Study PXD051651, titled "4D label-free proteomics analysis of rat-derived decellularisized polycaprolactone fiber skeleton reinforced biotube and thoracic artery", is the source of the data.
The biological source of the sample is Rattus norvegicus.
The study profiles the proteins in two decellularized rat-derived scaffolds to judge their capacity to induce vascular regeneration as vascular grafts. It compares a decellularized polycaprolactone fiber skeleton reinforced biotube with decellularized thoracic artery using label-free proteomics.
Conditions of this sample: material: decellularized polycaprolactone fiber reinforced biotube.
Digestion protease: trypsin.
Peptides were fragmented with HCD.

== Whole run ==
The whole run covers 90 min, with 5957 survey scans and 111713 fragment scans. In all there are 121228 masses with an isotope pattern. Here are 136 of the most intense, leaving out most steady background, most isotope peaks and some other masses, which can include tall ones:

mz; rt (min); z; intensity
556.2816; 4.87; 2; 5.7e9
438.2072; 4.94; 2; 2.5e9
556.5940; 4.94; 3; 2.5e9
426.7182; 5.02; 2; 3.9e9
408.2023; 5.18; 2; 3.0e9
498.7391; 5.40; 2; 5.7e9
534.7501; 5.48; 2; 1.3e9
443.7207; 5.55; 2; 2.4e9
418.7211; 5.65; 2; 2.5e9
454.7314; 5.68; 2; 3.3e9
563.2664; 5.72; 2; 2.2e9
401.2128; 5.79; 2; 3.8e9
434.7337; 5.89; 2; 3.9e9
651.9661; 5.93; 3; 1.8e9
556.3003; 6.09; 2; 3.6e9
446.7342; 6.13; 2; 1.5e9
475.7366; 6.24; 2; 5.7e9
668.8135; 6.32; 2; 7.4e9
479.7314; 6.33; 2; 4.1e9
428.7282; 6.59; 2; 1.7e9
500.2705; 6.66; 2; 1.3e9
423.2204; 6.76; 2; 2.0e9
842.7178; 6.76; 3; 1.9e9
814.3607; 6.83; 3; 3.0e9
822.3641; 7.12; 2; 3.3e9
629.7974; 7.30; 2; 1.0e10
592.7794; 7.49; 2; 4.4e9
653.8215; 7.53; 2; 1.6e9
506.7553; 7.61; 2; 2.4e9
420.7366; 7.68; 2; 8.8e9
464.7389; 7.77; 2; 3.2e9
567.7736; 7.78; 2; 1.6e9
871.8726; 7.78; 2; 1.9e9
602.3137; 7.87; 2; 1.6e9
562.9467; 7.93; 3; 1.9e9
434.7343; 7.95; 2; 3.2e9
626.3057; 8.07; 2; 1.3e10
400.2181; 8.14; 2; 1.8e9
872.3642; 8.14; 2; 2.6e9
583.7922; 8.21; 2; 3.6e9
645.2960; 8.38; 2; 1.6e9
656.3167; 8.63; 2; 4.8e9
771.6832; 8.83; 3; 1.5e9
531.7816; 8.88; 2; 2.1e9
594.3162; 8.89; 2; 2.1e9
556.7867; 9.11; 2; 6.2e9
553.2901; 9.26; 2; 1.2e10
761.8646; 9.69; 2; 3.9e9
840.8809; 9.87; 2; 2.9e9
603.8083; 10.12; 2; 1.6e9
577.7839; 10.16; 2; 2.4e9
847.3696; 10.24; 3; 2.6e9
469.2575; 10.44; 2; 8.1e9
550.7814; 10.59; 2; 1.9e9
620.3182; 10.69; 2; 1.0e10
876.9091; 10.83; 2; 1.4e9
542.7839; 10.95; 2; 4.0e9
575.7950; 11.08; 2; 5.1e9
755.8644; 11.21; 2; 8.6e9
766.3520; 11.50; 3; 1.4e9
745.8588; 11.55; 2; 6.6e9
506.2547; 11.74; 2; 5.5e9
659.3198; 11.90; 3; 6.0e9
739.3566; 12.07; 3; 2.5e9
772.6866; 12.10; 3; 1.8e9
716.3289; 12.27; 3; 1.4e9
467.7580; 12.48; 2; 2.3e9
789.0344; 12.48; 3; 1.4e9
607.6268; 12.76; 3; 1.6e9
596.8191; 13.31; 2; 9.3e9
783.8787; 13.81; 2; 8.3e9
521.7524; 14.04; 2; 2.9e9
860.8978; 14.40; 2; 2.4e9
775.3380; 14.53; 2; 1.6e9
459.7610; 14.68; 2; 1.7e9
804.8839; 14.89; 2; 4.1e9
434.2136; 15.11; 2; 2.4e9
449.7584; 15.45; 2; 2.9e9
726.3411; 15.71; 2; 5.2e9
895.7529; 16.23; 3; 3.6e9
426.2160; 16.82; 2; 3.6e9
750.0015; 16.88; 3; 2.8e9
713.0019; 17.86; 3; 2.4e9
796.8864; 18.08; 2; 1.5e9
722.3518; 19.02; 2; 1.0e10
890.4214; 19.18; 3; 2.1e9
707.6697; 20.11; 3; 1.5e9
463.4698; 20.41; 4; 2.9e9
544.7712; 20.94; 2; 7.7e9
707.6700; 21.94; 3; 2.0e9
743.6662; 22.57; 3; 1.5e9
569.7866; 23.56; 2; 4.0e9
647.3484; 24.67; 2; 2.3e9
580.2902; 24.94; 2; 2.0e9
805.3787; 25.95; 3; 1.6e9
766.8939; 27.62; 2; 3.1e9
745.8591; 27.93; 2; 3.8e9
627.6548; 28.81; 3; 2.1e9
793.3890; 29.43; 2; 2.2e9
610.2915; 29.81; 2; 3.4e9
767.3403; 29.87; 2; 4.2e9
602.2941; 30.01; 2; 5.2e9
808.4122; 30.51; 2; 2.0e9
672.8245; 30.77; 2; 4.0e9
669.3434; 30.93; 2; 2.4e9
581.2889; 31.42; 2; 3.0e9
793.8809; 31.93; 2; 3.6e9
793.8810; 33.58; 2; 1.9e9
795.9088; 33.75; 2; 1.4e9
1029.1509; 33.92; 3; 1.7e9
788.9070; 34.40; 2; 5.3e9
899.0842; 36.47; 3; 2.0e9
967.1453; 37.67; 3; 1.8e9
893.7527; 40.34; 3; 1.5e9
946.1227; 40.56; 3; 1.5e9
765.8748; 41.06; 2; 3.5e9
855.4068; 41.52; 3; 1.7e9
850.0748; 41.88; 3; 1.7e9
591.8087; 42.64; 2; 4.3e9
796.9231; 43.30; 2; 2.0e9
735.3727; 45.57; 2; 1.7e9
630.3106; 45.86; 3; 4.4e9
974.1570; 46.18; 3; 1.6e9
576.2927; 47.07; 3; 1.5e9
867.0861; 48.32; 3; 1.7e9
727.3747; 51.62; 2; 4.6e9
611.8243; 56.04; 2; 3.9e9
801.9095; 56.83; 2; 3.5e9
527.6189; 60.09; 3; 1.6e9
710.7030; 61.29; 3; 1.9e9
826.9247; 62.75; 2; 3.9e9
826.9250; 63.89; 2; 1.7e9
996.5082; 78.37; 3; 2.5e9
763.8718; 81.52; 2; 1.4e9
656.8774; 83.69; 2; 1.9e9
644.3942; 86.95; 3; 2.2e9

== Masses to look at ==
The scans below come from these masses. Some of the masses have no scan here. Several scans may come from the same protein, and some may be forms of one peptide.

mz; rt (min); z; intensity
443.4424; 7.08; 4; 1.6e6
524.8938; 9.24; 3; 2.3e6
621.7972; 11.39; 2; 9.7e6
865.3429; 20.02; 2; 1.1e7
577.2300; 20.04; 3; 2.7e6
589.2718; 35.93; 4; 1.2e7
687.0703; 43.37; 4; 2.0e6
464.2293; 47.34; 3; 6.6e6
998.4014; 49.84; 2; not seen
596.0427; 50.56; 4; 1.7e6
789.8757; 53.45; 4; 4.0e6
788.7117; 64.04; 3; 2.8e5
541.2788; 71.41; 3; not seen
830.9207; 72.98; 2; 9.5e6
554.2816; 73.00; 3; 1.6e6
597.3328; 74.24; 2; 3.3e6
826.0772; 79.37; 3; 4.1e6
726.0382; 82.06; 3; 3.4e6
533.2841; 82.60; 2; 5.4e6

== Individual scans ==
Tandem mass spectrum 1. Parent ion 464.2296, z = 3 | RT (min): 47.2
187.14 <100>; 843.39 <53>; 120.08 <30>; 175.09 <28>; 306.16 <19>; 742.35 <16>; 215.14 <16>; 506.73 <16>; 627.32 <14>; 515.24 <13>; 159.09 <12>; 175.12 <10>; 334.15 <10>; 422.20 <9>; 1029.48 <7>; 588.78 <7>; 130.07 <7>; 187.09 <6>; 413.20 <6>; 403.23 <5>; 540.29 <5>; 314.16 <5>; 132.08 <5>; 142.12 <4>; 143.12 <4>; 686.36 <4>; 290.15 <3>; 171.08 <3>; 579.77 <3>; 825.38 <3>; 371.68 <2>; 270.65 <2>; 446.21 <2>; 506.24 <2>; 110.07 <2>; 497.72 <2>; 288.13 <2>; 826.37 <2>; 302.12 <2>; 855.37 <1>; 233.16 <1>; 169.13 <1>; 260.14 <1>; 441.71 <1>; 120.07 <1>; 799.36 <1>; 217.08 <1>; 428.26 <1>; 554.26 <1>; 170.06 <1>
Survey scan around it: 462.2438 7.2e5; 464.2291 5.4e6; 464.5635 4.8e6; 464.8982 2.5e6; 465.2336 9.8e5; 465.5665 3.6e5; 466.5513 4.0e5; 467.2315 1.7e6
Peak identities: 187.14 is a2; 843.39 is y7; 120.08 is imm F; 306.16 is int(FW-CO); 742.35 is y6; 215.14 is b2; 506.73 is y8-NH3^2+; 627.32 is y5; 515.24 is y8^2+; 159.09 is imm W; 175.12 is y1; 334.15 is int(FW); 422.20 is y7^2+; 1029.48 is y8; 588.78 is y9^2+; 413.20 is y7-H2O^2+; 403.23 is y3; 540.29 is y4; 314.16 is y5^2+; 290.15 is y2; 579.77 is y9-H2O^2+; 825.38 is y7-H2O; 371.68 is y6^2+; 270.65 is y4^2+; 506.24 is y8-H2O^2+; 110.07 is imm H; 288.13 is int(WT); 826.37 is y7-NH3; 260.14 is int(WT-CO); 217.08 is int(TD)
Call: TIFWTDSHLDR, near certain, 99%
Source protein: Nidogen 1 (Nid1, F1LM84)

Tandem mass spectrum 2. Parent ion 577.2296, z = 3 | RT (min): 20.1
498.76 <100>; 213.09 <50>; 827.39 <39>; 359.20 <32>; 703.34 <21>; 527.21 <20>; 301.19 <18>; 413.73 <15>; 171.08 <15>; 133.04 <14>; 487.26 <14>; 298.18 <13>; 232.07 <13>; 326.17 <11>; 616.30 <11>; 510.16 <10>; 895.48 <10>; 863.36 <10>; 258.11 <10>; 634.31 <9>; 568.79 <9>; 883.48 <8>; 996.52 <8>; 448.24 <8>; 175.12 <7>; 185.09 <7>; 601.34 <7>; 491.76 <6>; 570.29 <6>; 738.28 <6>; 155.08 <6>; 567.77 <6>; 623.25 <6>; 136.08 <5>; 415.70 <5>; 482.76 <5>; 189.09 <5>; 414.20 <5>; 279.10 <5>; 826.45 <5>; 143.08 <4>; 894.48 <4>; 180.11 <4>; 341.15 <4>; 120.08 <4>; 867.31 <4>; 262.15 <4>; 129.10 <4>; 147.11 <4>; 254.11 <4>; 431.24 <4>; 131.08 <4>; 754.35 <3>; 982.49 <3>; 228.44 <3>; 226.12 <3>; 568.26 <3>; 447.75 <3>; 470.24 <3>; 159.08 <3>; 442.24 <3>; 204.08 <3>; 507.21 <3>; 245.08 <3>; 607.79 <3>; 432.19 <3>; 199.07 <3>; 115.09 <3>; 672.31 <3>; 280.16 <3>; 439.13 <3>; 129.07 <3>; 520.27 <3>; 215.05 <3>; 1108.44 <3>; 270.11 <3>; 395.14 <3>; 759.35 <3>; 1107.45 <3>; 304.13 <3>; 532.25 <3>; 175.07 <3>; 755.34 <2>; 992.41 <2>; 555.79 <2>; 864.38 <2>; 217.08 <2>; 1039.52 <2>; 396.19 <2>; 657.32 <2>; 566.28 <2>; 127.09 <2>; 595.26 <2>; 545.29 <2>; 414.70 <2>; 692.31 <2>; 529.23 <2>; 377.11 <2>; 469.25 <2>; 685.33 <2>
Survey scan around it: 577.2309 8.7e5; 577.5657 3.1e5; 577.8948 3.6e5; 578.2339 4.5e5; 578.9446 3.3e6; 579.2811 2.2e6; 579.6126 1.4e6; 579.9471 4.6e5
Peak identities: 359.20 is y3; 703.34 is y6; 133.04 is imm C(cam); 487.26 is y4; 232.07 is b2; 616.30 is y5; 510.16 is b4; 863.36 is y7; 175.12 is y1; 738.28 is b6; 623.25 is b5; 136.08 is imm Y; 180.11 is y3^2+; 867.31 is b7; 262.15 is y2; 470.24 is y4-NH3; 204.08 is a2; 432.19 is y7^2+; 439.13 is int(C[+57.0215]YD); 395.14 is b3; 1107.45 is y9; 992.41 is y8; 595.26 is a5; 377.11 is int(EC[+57.0215]S); 469.25 is y4-H2O; 685.33 is y6-H2O
Call: AC[+57.0215]YDIDEC[+57.0215]SEQPSR, near certain, 99%
Source protein: Nidogen 1 (Nid1, F1LM84)

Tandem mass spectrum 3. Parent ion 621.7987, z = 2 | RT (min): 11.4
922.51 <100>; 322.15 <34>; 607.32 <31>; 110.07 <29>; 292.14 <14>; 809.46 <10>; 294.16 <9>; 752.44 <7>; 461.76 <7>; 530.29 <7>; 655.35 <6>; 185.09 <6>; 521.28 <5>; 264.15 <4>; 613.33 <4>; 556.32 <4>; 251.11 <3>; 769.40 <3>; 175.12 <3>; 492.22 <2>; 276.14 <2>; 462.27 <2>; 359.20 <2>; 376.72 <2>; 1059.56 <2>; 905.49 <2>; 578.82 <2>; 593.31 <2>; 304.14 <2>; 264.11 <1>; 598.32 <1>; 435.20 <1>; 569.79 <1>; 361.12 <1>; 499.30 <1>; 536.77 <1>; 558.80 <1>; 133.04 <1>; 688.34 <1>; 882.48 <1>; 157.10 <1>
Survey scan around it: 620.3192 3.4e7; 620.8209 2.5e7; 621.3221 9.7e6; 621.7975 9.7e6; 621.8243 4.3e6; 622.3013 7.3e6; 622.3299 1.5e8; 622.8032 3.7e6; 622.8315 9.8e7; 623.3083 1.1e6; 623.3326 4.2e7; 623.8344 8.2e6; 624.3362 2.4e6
Peak identities: 655.35 is y6; 769.40 is y7; 175.12 is y1; 359.20 is y3; 361.12 is b3; 133.04 is imm C(cam); 882.48 is y8
Call: AEC[+57.0215]LNPAQPSR, very likely, 90%
Source protein: Nidogen 1 (Nid1, F1LM84)

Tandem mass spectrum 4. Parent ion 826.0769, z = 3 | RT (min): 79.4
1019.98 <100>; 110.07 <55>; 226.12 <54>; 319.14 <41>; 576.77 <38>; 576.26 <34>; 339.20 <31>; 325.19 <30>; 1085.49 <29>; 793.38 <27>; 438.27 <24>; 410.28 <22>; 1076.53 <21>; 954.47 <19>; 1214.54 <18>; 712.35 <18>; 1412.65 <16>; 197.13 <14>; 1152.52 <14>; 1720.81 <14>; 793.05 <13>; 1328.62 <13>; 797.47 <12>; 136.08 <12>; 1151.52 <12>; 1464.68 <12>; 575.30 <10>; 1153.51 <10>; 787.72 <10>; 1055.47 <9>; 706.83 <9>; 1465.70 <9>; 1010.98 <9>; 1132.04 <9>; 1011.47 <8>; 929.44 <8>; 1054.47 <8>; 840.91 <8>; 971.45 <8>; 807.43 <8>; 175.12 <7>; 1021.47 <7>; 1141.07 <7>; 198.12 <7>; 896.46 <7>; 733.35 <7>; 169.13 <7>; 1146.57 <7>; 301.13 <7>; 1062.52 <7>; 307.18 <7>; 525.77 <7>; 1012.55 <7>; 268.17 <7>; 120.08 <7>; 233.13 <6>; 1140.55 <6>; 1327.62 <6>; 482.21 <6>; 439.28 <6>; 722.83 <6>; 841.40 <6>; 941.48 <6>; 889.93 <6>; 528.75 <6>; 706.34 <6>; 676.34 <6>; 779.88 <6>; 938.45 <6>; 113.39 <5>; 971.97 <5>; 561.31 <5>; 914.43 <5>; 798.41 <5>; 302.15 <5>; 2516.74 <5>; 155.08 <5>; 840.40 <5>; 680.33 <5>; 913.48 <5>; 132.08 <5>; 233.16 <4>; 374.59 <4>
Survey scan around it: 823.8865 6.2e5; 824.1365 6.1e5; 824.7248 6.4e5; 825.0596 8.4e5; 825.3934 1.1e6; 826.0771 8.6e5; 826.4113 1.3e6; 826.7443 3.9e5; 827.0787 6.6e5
Peak identities: 1019.98 is y17^2+; 110.07 is imm H; 226.12 is int(PQ); 319.14 is y2; 339.20 is int(PQI); 325.19 is b3; 1085.49 is y8; 793.38 is y20^3+ isotope; 438.27 is b4; 410.28 is a4; 1076.53 is y18^2+; 1214.54 is y9; 197.13 is b2; 793.05 is y20^3+; 136.08 is imm Y; 1464.68 is y11; 575.30 is b11^2+; 1010.98 is y17-H2O^2+; 1132.04 is y19-NH3^2+; 971.45 is y16^2+; 198.12 is int(PQ-CO); 896.46 is b9-NH3; 169.13 is a2; 301.13 is y2-H2O; 307.18 is b3-H2O; 1012.55 is b10; 1140.55 is y19^2+; 1327.62 is y10; 482.21 is y3; 941.48 is b17^2+; 889.93 is y15^2+; 913.48 is b9
Call: VPQIPYGASVHIEPYTELYHY, near certain, 99%
Source protein: Nidogen 1 (Nid1, F1LM84)

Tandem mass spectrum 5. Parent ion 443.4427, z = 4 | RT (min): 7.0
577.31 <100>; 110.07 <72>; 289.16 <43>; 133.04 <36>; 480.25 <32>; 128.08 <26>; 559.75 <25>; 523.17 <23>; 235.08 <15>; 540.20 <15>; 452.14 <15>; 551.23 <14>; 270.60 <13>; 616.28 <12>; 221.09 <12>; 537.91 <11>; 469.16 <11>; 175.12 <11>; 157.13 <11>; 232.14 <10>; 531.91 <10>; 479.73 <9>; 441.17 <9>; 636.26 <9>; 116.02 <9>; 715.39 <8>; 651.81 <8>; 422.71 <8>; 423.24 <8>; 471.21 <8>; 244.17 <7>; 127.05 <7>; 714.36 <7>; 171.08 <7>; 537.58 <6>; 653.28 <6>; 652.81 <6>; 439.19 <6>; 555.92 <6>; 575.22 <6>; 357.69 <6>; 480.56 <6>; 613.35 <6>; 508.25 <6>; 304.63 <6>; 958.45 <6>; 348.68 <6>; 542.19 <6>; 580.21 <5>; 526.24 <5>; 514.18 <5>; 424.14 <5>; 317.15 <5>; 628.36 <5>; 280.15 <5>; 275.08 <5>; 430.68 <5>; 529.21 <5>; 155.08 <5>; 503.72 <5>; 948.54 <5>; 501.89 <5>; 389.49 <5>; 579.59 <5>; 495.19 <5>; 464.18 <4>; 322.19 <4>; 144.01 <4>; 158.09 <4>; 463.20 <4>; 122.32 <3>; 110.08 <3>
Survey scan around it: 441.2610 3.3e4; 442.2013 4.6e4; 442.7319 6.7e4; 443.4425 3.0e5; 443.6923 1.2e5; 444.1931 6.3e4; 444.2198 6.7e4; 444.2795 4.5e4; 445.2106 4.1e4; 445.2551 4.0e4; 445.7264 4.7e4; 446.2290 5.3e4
Peak identities: nothing assigned
Call: not identified

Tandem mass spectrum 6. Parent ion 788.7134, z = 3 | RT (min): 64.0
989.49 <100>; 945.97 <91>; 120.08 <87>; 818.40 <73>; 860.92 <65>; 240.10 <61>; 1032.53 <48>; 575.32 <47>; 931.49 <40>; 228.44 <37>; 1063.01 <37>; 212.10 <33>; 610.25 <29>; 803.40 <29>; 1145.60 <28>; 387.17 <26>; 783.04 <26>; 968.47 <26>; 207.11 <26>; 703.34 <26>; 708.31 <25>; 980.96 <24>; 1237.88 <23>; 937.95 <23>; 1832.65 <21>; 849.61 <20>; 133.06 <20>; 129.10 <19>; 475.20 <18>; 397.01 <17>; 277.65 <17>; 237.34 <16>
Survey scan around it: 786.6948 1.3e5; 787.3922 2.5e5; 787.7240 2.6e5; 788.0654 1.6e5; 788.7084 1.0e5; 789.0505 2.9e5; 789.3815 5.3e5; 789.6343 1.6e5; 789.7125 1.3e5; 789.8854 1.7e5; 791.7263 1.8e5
Peak identities: 989.49 is y18^2+; 945.97 is y17^2+; 120.08 is imm F; 818.40 is y7; 860.92 is y15^2+; 240.10 is b2; 1032.53 is y9; 931.49 is y8; 1063.01 is y19^2+; 212.10 is a2; 610.25 is b11^2+; 803.40 is y14^2+; 1145.60 is y10; 387.17 is b3; 783.04 is prec-NH3^3+; 980.96 is y18-NH3^2+
Call: [-17.0265]-QQFSGIDEHGHLTINTELEGR, very likely, 90%
Source protein: Nidogen 1 (Nid1, F1LM84)

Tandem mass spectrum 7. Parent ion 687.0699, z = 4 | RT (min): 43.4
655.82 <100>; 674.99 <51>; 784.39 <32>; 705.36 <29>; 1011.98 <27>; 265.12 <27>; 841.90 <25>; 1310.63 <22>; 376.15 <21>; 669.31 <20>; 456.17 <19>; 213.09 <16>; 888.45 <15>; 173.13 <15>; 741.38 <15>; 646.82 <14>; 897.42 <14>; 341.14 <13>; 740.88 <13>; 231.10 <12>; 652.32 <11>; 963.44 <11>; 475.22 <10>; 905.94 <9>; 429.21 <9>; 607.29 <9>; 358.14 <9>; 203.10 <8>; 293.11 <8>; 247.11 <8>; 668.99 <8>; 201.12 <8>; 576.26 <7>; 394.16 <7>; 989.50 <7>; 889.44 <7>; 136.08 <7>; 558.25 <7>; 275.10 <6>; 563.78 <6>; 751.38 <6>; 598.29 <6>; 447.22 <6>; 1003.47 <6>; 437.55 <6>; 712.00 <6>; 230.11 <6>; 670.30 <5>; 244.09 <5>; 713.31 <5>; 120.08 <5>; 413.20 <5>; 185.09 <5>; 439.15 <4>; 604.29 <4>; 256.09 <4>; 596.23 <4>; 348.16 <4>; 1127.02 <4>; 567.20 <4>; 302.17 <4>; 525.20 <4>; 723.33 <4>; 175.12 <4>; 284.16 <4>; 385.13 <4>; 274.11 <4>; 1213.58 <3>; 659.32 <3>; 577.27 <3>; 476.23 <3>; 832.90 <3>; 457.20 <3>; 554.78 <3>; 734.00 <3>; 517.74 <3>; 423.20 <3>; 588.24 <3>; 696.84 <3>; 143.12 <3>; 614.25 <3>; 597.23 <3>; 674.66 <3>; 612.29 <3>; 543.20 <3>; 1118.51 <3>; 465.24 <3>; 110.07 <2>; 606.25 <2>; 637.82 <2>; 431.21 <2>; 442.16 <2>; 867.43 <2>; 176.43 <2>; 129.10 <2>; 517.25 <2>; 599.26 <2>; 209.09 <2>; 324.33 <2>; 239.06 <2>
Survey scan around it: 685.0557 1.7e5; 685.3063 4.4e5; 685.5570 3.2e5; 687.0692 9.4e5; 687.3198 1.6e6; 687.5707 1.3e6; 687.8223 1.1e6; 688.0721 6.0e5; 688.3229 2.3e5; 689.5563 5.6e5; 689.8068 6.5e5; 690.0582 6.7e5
Peak identities: 655.82 is y10^2+; 674.99 is y17^3+; 784.39 is y13^2+; 705.36 is y11^2+; 1011.98 is y17^2+; 265.12 is a2; 841.90 is y14^2+; 1310.63 is y10; 376.15 is b3-H2O; 456.17 is int(PDQD); 213.09 is int(PD); 888.45 is y6; 173.13 is int(TV-CO); 741.38 is y12^2+ isotope; 646.82 is y10-H2O^2+; 897.42 is y15-NH3^2+; 341.14 is int(PDQ); 740.88 is y12^2+; 231.10 is int(TE); 652.32 is y4; 963.44 is y16^2+; 475.22 is b4-H2O; 905.94 is y15^2+; 607.29 is y9^2+; 203.10 is int(TE-CO); 293.11 is b2; 201.12 is int(TV); 576.26 is b5-H2O; 394.16 is b3; 989.50 is y7; 136.08 is imm Y; 275.10 is b2-H2O; 563.78 is y8^2+; 751.38 is y5; 598.29 is y9-H2O^2+; 1003.47 is y17-NH3^2+; 437.55 is y10^3+; 244.09 is int(DQ); 185.09 is int(PS); 604.29 is y15^3+; 256.09 is int(DSA-H2O); 1127.02 is y19^2+; 302.17 is int(TVT); 723.33 is b6; 175.12 is y1; 284.16 is int(VPS); 274.11 is int(DSA); 1213.58 is y9; 659.32 is int(PSHTHV); 577.27 is int(VYQW); 832.90 is y14-H2O^2+; 554.78 is y8-H2O^2+; 423.20 is int(PSHT); 696.84 is y11-NH3^2+; 543.20 is int(PDQDS); 1118.51 is y19-NH3^2+; 465.24 is int(YTVT); 110.07 is imm H; 431.21 is int(TVTE)
Call: EYTVTEPDQDSAVPSHTHVYQWR, near certain, 99%
Source protein: Nidogen 1 (Nid1, F1LM84)

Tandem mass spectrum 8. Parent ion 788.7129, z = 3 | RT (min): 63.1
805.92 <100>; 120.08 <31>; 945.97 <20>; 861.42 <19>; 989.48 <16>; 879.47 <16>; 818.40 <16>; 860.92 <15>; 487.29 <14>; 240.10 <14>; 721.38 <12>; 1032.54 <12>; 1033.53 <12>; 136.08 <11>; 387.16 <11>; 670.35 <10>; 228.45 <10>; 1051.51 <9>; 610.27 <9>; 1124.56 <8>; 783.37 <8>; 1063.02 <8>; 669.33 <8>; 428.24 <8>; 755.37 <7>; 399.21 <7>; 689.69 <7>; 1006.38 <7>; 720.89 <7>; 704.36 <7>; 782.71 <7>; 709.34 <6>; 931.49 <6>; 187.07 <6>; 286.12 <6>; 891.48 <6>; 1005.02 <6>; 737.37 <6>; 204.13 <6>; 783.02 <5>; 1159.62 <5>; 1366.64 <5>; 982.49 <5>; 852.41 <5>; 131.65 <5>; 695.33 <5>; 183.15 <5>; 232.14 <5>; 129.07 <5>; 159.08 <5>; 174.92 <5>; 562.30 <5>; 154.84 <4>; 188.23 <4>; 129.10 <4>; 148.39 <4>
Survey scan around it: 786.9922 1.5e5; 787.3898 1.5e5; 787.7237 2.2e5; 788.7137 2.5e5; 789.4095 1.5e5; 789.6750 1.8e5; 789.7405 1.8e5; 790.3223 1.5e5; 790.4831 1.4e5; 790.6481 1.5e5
Same precursor as scan 6. The peaks in common include that scan's b11^2+, y7, y8, y9, y15^2+, y17^2+, y18^2+ and y19^2+.
Peak identities: 120.08 is imm F; 945.97 is y17^2+; 861.42 is y15^2+ isotope; 989.48 is y18^2+; 818.40 is y7; 860.92 is y15^2+; 240.10 is b2; 1032.54 is y9; 387.16 is b3; 670.35 is y12^2+; 610.27 is b11^2+; 1063.02 is y19^2+; 704.36 is y6; 782.71 is prec-H2O^3+; 931.49 is y8; 783.02 is prec-NH3^3+; 852.41 is y15-NH3^2+; 232.14 is y2
Call: [-17.0265]-QQFSGIDEHGHLTINTELEGR, near certain, 99%
Source protein: Nidogen 1 (Nid1, F1LM84)

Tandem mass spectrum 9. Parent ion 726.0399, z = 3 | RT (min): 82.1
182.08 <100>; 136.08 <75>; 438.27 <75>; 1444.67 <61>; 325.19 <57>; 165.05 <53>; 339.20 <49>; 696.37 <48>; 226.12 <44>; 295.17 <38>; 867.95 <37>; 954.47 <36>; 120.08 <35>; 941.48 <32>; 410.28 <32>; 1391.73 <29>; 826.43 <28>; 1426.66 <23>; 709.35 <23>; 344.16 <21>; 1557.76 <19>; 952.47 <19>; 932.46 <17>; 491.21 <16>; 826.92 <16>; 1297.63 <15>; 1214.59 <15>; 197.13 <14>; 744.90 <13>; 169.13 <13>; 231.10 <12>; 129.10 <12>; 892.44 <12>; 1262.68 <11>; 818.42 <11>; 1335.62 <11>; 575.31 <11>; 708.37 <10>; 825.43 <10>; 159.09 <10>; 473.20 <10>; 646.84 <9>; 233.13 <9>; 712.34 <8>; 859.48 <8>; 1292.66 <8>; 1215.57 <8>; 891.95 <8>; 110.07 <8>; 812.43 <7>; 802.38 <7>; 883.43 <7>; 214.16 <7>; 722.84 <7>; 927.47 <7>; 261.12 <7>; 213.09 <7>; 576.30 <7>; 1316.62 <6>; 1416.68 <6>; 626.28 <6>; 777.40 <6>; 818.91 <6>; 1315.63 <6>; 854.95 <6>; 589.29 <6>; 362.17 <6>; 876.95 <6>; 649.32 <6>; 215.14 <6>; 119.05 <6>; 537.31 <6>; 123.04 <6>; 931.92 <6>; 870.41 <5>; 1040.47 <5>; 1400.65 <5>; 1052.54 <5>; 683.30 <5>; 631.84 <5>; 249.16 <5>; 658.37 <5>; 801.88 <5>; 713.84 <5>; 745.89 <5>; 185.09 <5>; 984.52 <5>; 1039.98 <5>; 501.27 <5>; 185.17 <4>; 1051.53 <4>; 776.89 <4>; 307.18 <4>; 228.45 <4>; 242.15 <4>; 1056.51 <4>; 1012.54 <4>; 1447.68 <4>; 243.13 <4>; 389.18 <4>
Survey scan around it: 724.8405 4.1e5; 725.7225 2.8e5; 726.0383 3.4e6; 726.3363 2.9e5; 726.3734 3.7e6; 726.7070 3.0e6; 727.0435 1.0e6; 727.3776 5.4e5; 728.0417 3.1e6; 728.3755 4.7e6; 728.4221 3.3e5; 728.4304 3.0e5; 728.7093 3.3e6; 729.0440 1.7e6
Against scan 4, this peptide measures about 300.11 Da lighter. Shared peaks include scan 4's b2, b3, b4, b10, b11^2+ and b17^2+.
Peak identities: 182.08 is y1; 136.08 is imm Y; 438.27 is b4; 325.19 is b3; 339.20 is int(PQI); 696.37 is b13^2+; 226.12 is int(PQ); 295.17 is y2; 867.95 is b16-H2O^2+; 941.48 is b17^2+; 410.28 is a4; 1391.73 is b13; 826.43 is b8; 344.16 is int(PYT-H2O); 932.46 is b17-H2O^2+; 491.21 is int(EPYT); 197.13 is b2; 744.90 is b14^2+; 169.13 is a2; 231.10 is int(TE); 1262.68 is b12; 575.31 is b11^2+; 233.13 is int(PY-CO); 110.07 is imm H; 214.16 is int(QI-CO); 261.12 is int(PY); 213.09 is int(TE-H2O); 362.17 is int(PYT); 876.95 is b16^2+; 215.14 is int(IE-CO); 631.84 is b12^2+; 307.18 is b3-H2O; 242.15 is int(QI); 1012.54 is b10; 243.13 is int(IE); 389.18 is int(PYGA)
Call: VPQIPYGASVHIEPYTELY, near certain, 99%
Source protein: Nidogen 1 (Nid1, F1LM84)

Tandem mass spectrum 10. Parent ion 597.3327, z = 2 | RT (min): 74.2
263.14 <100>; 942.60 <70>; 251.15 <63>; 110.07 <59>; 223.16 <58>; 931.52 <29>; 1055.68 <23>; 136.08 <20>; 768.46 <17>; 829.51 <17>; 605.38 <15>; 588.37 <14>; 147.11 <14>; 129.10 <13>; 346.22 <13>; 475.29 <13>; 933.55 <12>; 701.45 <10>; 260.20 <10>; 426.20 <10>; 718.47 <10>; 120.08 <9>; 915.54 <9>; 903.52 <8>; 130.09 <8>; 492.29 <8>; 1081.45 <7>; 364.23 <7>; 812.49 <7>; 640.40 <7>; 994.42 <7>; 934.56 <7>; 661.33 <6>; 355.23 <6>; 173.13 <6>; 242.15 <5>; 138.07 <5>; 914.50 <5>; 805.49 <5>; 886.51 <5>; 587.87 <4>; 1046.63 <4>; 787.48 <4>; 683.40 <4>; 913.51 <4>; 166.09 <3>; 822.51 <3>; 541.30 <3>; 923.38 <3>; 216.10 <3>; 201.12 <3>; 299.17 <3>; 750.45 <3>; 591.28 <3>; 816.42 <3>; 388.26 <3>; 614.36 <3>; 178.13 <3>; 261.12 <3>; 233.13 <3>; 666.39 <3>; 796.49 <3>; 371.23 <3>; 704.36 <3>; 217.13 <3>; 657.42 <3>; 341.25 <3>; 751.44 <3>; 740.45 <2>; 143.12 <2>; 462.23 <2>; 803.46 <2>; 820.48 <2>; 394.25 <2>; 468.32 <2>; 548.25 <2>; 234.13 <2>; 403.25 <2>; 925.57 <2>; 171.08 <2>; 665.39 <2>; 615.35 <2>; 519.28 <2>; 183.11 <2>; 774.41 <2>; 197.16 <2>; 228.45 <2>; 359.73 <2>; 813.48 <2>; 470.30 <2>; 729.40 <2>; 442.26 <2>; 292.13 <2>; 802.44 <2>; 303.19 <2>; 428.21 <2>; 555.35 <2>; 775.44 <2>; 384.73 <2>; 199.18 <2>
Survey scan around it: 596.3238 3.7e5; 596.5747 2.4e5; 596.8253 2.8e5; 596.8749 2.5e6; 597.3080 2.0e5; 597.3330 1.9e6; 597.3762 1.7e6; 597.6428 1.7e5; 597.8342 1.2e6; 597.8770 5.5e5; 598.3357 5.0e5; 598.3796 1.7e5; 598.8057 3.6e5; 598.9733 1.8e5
Peak identities: 263.14 is y2; 931.52 is b8; 136.08 is imm Y; 768.46 is b7; 426.20 is y3; 120.08 is imm F; 903.52 is a8; 640.40 is b6; 914.50 is b8-NH3; 913.51 is b8-H2O; 166.09 is y1; 299.17 is int(GLQ); 750.45 is b7-H2O; 341.25 is b3; 751.44 is b7-NH3; 462.23 is int(GLQY); 470.30 is b4; 428.21 is int(EGLQ); 384.73 is b7^2+
Call: KVLEGLQYPF, near certain, 99%
Source protein: Nidogen 1 (Nid1, F1LM84)

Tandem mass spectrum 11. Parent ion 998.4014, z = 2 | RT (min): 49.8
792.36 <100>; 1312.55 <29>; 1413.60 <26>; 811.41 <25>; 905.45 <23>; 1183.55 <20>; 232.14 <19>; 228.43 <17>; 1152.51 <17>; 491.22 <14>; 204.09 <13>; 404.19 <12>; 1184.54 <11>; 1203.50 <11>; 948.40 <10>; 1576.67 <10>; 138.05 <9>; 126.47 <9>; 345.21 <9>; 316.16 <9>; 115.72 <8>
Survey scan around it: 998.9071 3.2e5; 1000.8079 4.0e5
Peak identities: 792.36 is y8; 1312.55 is y12; 1413.60 is y13; 905.45 is y9; 232.14 is y2; 1152.51 is y11; 491.22 is y5; 404.19 is y4; 1576.67 is y14
Call: MGGSSYTC[+57.0215]SC[+57.0215]LPGFSGDGR, near certain, 99%
Source protein: Nidogen 1 (Nid1, F1LM84)

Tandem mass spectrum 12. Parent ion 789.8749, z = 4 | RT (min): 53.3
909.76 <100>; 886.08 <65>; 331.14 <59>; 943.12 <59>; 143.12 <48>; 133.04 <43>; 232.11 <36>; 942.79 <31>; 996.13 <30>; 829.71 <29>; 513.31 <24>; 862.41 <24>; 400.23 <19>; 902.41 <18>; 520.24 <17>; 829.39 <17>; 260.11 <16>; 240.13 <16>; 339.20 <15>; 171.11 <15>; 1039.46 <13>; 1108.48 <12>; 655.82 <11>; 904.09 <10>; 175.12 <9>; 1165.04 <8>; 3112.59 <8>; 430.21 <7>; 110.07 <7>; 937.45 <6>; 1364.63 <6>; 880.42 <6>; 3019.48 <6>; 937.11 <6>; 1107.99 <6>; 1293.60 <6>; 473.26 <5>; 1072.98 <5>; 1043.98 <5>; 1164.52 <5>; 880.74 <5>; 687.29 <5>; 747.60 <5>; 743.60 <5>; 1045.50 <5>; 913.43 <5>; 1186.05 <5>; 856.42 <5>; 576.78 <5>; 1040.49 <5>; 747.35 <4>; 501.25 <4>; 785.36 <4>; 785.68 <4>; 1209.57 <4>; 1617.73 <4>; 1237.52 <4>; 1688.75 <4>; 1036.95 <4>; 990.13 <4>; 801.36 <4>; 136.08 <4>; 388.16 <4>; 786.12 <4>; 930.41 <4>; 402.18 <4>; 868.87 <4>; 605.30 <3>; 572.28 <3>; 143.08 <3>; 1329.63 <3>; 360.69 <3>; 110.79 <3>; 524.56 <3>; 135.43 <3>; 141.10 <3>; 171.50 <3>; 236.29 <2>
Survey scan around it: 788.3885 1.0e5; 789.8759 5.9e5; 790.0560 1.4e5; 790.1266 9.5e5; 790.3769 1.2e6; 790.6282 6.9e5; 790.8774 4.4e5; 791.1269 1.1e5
Peak identities: 909.76 is y23^3+; 886.08 is y22^3+; 331.14 is b3; 943.12 is y24^3+ isotope; 143.12 is a2; 133.04 is imm C(cam); 232.11 is int(C[+57.0215]V-CO); 942.79 is y24^3+; 996.13 is y25^3+; 513.31 is y4; 862.41 is y21^3+; 400.23 is y3; 902.41 is y7; 520.24 is y8^2+; 829.39 is y20^3+; 260.11 is int(C[+57.0215]V); 339.20 is int(IPQ); 171.11 is b2; 1039.46 is y8; 655.82 is y11^2+; 175.12 is y1; 430.21 is b4; 110.07 is imm H; 1293.60 is y11-NH3; 473.26 is a5; 1043.98 is y17^2+; 747.60 is y25^4+ isotope; 1186.05 is y19^2+; 576.78 is y9^2+; 747.35 is y25^4+; 501.25 is b5; 785.36 is prec-H2O^4+; 1209.57 is y10; 136.08 is imm Y; 930.41 is y15-NH3^2+; 605.30 is y10^2+; 572.28 is b6; 143.08 is int(AA)
Call: GIC[+57.0215]VAAVDQRPINYC[+57.0215]ETGLHNC[+57.0215]DIPQR, near certain, 99%
Source protein: Nidogen 1 (Nid1, F1LM84)

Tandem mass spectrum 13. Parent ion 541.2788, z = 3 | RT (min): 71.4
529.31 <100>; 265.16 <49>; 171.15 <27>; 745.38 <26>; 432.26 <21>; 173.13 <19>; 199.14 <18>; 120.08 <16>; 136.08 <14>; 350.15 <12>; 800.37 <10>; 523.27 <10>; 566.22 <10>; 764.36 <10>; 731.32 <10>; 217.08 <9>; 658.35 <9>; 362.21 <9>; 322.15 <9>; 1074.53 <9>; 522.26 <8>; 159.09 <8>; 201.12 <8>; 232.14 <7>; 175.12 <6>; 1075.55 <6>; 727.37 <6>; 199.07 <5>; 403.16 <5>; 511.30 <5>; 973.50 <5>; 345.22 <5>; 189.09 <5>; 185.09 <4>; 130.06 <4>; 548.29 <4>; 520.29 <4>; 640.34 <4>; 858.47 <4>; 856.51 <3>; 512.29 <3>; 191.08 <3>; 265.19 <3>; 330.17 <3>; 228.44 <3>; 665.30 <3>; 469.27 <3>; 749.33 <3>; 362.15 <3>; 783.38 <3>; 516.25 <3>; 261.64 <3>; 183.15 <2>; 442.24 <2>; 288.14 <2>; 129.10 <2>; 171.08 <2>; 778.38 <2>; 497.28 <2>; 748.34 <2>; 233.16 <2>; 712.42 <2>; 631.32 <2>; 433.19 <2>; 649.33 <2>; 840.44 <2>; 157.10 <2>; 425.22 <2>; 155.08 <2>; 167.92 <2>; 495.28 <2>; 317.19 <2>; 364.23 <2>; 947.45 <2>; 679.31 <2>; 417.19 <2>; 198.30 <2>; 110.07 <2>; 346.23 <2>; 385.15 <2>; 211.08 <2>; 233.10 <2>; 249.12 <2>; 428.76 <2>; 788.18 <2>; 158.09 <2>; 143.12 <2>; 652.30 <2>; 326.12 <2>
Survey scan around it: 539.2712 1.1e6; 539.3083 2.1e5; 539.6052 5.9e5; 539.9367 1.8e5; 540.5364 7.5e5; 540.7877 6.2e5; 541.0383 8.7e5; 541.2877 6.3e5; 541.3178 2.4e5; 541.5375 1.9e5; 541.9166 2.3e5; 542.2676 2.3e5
Peak identities: 529.31 is y5; 265.16 is y5^2+; 171.15 is a2; 745.38 is y7; 432.26 is y4; 173.13 is int(IS-CO); 199.14 is b2; 136.08 is imm Y; 350.15 is int(YW); 566.22 is int(YWTD); 764.36 is b6; 217.08 is int(TD); 658.35 is y6; 362.21 is b3; 322.15 is int(YW-CO); 1074.53 is y10; 159.09 is imm W; 201.12 is int(IS); 232.14 is y2; 175.12 is y1; 727.37 is y7-H2O; 199.07 is int(TD-H2O); 403.16 is int(WTD); 511.30 is y5-H2O; 973.50 is y9; 345.22 is y3; 189.09 is int(TD-CO); 185.09 is int(PS); 548.29 is b4; 520.29 is a4; 640.34 is y6-H2O; 858.47 is y8; 512.29 is y5-NH3; 330.17 is int(TDI); 288.14 is int(WT); 631.32 is b5-H2O; 649.33 is b5; 157.10 is int(PS-CO); 158.09 is y1-NH3
Call: VVYWTDISEPSIGR, near certain, 99%
Source protein: Nidogen 1 (Nid1, F1LM84)

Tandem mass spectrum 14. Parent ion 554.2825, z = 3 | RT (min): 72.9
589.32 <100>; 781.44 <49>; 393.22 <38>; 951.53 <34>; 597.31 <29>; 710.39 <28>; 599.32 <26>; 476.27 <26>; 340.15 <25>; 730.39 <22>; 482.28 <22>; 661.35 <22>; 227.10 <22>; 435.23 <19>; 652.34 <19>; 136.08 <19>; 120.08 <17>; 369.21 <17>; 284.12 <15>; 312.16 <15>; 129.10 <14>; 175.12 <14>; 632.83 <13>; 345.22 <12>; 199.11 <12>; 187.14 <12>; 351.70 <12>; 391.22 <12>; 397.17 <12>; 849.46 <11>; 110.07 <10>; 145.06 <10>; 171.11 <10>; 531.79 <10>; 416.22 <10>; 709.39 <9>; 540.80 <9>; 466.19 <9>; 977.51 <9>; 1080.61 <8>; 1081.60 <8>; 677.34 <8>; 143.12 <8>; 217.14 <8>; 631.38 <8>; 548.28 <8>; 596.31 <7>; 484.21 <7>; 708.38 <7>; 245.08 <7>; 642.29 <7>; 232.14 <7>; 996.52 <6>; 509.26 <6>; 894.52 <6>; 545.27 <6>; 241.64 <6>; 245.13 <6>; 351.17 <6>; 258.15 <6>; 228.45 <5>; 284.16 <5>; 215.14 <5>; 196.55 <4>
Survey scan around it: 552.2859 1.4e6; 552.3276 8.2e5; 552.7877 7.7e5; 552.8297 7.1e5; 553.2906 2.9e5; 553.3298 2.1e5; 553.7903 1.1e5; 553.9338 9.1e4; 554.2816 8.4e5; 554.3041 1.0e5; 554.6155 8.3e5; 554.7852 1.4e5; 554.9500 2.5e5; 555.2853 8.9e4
Peak identities: 589.32 is y11^2+; 781.44 is y7; 951.53 is y9; 597.31 is y5; 710.39 is y6; 476.27 is y9^2+; 340.15 is b3; 482.28 is y4; 661.35 is y13^2+; 227.10 is int(PE); 652.34 is y13-H2O^2+; 284.12 is int(PEG); 312.16 is a3; 175.12 is y1; 632.83 is y12^2+; 345.22 is y3; 199.11 is int(PE-CO); 391.22 is y7^2+; 397.17 is b4; 110.07 is imm H; 145.06 is int(GS); 171.11 is int(LG); 531.79 is y10-H2O^2+; 540.80 is y10^2+; 466.19 is b5-H2O; 143.12 is int(LG-CO); 548.28 is prec-H2O^3+; 484.21 is b5; 232.14 is y2; 894.52 is y8; 241.64 is y4^2+; 258.15 is int(LGS)
Call: [-17.0265]-QDLGSPEGIALDHLGR, near certain, 99%
Source protein: Nidogen 1 (Nid1, F1LM84)

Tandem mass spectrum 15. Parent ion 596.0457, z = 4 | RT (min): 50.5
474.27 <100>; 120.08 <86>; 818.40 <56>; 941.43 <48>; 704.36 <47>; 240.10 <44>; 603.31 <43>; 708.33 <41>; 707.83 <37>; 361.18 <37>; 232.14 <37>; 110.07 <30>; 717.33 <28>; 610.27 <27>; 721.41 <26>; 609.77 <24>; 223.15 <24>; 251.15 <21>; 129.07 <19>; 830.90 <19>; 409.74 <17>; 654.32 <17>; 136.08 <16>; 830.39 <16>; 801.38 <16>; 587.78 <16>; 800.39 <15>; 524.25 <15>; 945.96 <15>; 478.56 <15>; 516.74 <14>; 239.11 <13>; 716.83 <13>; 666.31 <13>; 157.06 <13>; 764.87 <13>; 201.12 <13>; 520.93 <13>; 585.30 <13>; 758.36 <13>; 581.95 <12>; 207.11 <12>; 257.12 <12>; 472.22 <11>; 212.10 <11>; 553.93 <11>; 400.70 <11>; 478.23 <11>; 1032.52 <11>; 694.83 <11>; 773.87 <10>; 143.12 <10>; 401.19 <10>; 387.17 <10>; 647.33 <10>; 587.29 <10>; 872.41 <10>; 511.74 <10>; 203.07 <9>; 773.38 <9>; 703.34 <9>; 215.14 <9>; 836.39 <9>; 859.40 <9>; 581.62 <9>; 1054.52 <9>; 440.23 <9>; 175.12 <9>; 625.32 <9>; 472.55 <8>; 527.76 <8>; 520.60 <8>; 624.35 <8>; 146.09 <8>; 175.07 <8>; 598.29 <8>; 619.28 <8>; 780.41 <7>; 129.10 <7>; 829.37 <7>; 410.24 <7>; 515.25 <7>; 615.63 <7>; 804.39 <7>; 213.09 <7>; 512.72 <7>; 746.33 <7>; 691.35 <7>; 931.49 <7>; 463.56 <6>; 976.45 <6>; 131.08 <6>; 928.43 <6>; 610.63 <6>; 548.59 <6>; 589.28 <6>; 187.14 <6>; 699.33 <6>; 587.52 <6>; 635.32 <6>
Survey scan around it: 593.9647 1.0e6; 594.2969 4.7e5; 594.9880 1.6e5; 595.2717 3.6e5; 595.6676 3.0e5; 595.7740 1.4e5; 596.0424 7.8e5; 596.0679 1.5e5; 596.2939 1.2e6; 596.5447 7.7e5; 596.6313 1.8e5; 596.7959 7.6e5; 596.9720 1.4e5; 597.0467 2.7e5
Compared with scan 6, this peptide measures about 17.04 Da heavier. Shared peaks include that scan's y7, y8, y9 and y17^2+.
Peak identities: 474.27 is y4; 120.08 is imm F; 818.40 is y7; 704.36 is y6; 240.10 is b2-NH3; 603.31 is y5; 361.18 is y3; 232.14 is y2; 110.07 is imm H; 717.33 is b19^3+; 610.27 is b11-NH3^2+; 609.77 is b11-H2O^2+; 223.15 is int(HL-CO); 251.15 is int(HL); 830.90 is b15-NH3^2+; 830.39 is b15-H2O^2+; 801.38 is y7-NH3; 800.39 is y7-H2O; 945.96 is y17^2+; 239.11 is b2-H2O; 716.83 is b13-H2O^2+; 666.31 is b12-H2O^2+; 585.30 is y5-H2O; 758.36 is b7-H2O; 257.12 is b2; 400.70 is y7-H2O^2+; 1032.52 is y9; 773.87 is b14-NH3^2+; 401.19 is y7-NH3^2+; 387.17 is b3-NH3; 773.38 is b14-H2O^2+; 215.14 is int(LT); 1054.52 is y19-NH3^2+; 175.12 is y1; 512.72 is b9-H2O^2+; 931.49 is y8; 187.14 is int(LT-CO)
Call: QQFSGIDEHGHLTINTELEGR, very likely, 90%
Source protein: Nidogen 1 (Nid1, F1LM84)

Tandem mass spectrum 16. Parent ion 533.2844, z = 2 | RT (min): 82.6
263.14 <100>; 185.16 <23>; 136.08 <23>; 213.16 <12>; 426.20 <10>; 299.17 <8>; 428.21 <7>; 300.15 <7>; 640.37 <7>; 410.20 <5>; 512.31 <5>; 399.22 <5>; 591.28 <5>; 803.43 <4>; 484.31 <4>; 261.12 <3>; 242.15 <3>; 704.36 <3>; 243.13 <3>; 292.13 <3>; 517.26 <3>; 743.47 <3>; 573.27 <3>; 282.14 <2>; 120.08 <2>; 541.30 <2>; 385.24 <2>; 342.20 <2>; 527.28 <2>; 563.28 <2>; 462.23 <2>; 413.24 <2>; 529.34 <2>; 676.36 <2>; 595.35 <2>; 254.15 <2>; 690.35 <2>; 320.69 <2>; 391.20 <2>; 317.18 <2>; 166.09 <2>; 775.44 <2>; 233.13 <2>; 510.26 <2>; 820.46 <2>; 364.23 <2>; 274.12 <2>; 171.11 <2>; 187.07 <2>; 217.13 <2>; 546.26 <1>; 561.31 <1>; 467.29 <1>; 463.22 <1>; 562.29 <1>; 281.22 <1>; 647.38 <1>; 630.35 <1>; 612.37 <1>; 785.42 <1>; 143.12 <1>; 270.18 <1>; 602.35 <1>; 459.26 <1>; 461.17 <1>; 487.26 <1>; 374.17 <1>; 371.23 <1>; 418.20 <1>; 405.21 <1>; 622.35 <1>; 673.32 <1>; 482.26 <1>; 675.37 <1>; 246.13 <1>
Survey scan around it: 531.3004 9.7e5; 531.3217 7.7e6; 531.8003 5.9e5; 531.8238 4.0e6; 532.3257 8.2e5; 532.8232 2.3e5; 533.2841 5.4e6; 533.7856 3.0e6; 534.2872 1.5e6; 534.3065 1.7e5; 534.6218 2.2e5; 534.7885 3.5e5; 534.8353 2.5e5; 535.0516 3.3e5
Compared with scan 10, this peptide measures about 128.10 Da lighter. Shared peaks include that scan's y1, y2 and y3. Moved by the same mass: that scan's b3 to 213.16 (b2 here), b4 to 342.20 (b3 here), b6 to 512.31 (b5 here), b7 to 640.37 (b6 here), b8 to 803.43 (b7 here).
Peak identities: 263.14 is y2; 185.16 is a2; 136.08 is imm Y; 213.16 is b2; 426.20 is y3; 299.17 is int(GLQ); 428.21 is int(EGLQ); 300.15 is int(LEG); 640.37 is b6; 512.31 is b5; 399.22 is b4; 803.43 is b7; 484.31 is a5; 261.12 is int(YP); 242.15 is int(LQ); 243.13 is int(LE); 292.13 is int(QY); 282.14 is int(LEG-H2O); 120.08 is imm F; 342.20 is b3; 462.23 is int(GLQY); 413.24 is int(LEGL); 166.09 is y1; 775.44 is a7; 233.13 is int(YP-CO); 171.11 is int(GL); 187.07 is int(EG); 785.42 is b7-H2O; 143.12 is int(GL-CO); 371.23 is a4; 405.21 is int(LQY); 622.35 is b6-H2O
Call: VLEGLQYPF, near certain, 99%
Source protein: Nidogen 1 (Nid1, F1LM84)

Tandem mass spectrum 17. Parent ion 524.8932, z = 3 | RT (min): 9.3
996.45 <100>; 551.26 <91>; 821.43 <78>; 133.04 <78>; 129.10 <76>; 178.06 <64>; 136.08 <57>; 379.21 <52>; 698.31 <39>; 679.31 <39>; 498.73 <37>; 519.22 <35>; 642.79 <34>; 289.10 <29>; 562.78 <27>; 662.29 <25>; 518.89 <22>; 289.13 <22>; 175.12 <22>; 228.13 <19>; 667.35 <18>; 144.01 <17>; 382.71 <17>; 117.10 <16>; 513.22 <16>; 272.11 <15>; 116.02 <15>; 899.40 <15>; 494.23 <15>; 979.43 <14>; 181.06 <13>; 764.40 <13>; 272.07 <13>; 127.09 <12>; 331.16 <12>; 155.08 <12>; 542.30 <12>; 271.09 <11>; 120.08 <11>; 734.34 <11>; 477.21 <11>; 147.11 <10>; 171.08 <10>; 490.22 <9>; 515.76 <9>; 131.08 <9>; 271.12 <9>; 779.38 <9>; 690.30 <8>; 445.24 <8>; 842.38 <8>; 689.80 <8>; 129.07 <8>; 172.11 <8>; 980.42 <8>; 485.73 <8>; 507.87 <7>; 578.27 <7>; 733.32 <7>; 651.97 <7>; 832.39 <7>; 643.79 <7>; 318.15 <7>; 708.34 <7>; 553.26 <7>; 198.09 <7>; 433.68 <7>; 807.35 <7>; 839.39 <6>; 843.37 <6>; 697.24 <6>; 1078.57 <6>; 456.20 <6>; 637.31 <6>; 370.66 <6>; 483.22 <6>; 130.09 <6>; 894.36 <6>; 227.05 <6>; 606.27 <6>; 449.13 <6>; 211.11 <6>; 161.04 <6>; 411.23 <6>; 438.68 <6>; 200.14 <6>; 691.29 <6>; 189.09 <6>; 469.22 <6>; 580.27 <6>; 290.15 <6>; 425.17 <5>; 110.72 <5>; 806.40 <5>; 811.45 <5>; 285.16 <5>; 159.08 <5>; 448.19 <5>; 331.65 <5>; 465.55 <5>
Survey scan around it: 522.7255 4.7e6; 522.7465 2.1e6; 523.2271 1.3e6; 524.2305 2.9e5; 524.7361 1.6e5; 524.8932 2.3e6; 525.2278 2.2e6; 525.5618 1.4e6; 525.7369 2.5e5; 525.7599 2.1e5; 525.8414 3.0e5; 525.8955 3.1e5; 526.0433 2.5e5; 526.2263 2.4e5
Peak identities: 996.45 is y9; 551.26 is y5; 133.04 is a1; 136.08 is imm Y; 379.21 is y3; 698.31 is y12-NH3^2+; 679.31 is y6; 498.73 is y9^2+; 519.22 is prec-NH3^3+; 642.79 is y11^2+; 289.10 is b2; 562.78 is y10^2+; 662.29 is y6-NH3; 518.89 is prec-H2O^3+; 289.13 is int(C[+57.0215]K); 175.12 is y1; 899.40 is y8; 494.23 is y4; 979.43 is y9-NH3; 272.07 is b2-NH3; 127.09 is int(PG-CO); 331.16 is y6-H2O^2+; 155.08 is int(PG); 271.09 is b2-H2O; 120.08 is imm F; 477.21 is y4-NH3; 490.22 is y9-NH3^2+; 842.38 is y7; 318.15 is int(PGY); 894.36 is b7; 449.13 is b3; 438.68 is b7-H2O^2+
Call: C[+57.0215]QC[+57.0215]KPGYQGDGFR, near certain, 99%
Source protein: Nidogen 1 (Nid1, F1LM84)

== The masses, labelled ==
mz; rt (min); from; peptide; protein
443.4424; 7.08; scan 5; not assigned; -
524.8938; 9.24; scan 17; C[+57.0215]QC[+57.0215]KPGYQGDGFR; Nid1
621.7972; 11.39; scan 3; AEC[+57.0215]LNPAQPSR; Nid1
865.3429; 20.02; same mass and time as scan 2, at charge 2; AC[+57.0215]YDIDEC[+57.0215]SEQPSR; Nid1
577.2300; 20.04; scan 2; AC[+57.0215]YDIDEC[+57.0215]SEQPSR; Nid1
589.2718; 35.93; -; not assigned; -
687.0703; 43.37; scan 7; EYTVTEPDQDSAVPSHTHVYQWR; Nid1
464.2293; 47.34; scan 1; TIFWTDSHLDR; Nid1
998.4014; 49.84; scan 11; MGGSSYTC[+57.0215]SC[+57.0215]LPGFSGDGR; Nid1
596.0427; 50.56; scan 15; QQFSGIDEHGHLTINTELEGR; Nid1
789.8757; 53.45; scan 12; GIC[+57.0215]VAAVDQRPINYC[+57.0215]ETGLHNC[+57.0215]DIPQR; Nid1
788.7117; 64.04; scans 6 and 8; [-17.0265]-QQFSGIDEHGHLTINTELEGR; Nid1
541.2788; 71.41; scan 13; VVYWTDISEPSIGR; Nid1
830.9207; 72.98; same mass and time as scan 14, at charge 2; [-17.0265]-QDLGSPEGIALDHLGR; Nid1
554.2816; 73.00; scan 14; [-17.0265]-QDLGSPEGIALDHLGR; Nid1
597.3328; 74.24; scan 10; KVLEGLQYPF; Nid1
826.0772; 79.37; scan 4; VPQIPYGASVHIEPYTELYHY; Nid1
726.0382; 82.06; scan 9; VPQIPYGASVHIEPYTELY; Nid1
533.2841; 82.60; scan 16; VLEGLQYPF; Nid1

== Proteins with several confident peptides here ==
- Scans 1, 2, 3, 4, 6, 7, 8, 9, 10, 11, 12, 13, 14, 15, 16 and 17: 14 peptides of Nidogen 1 (Nid1, F1LM84). These scans cover residues 534-575, 587-609, 706-719, 747-773, 779-797, 825-837, 990-1003, 1017-1043, 1132-1142 and 1144-1153 of its 1246 residues.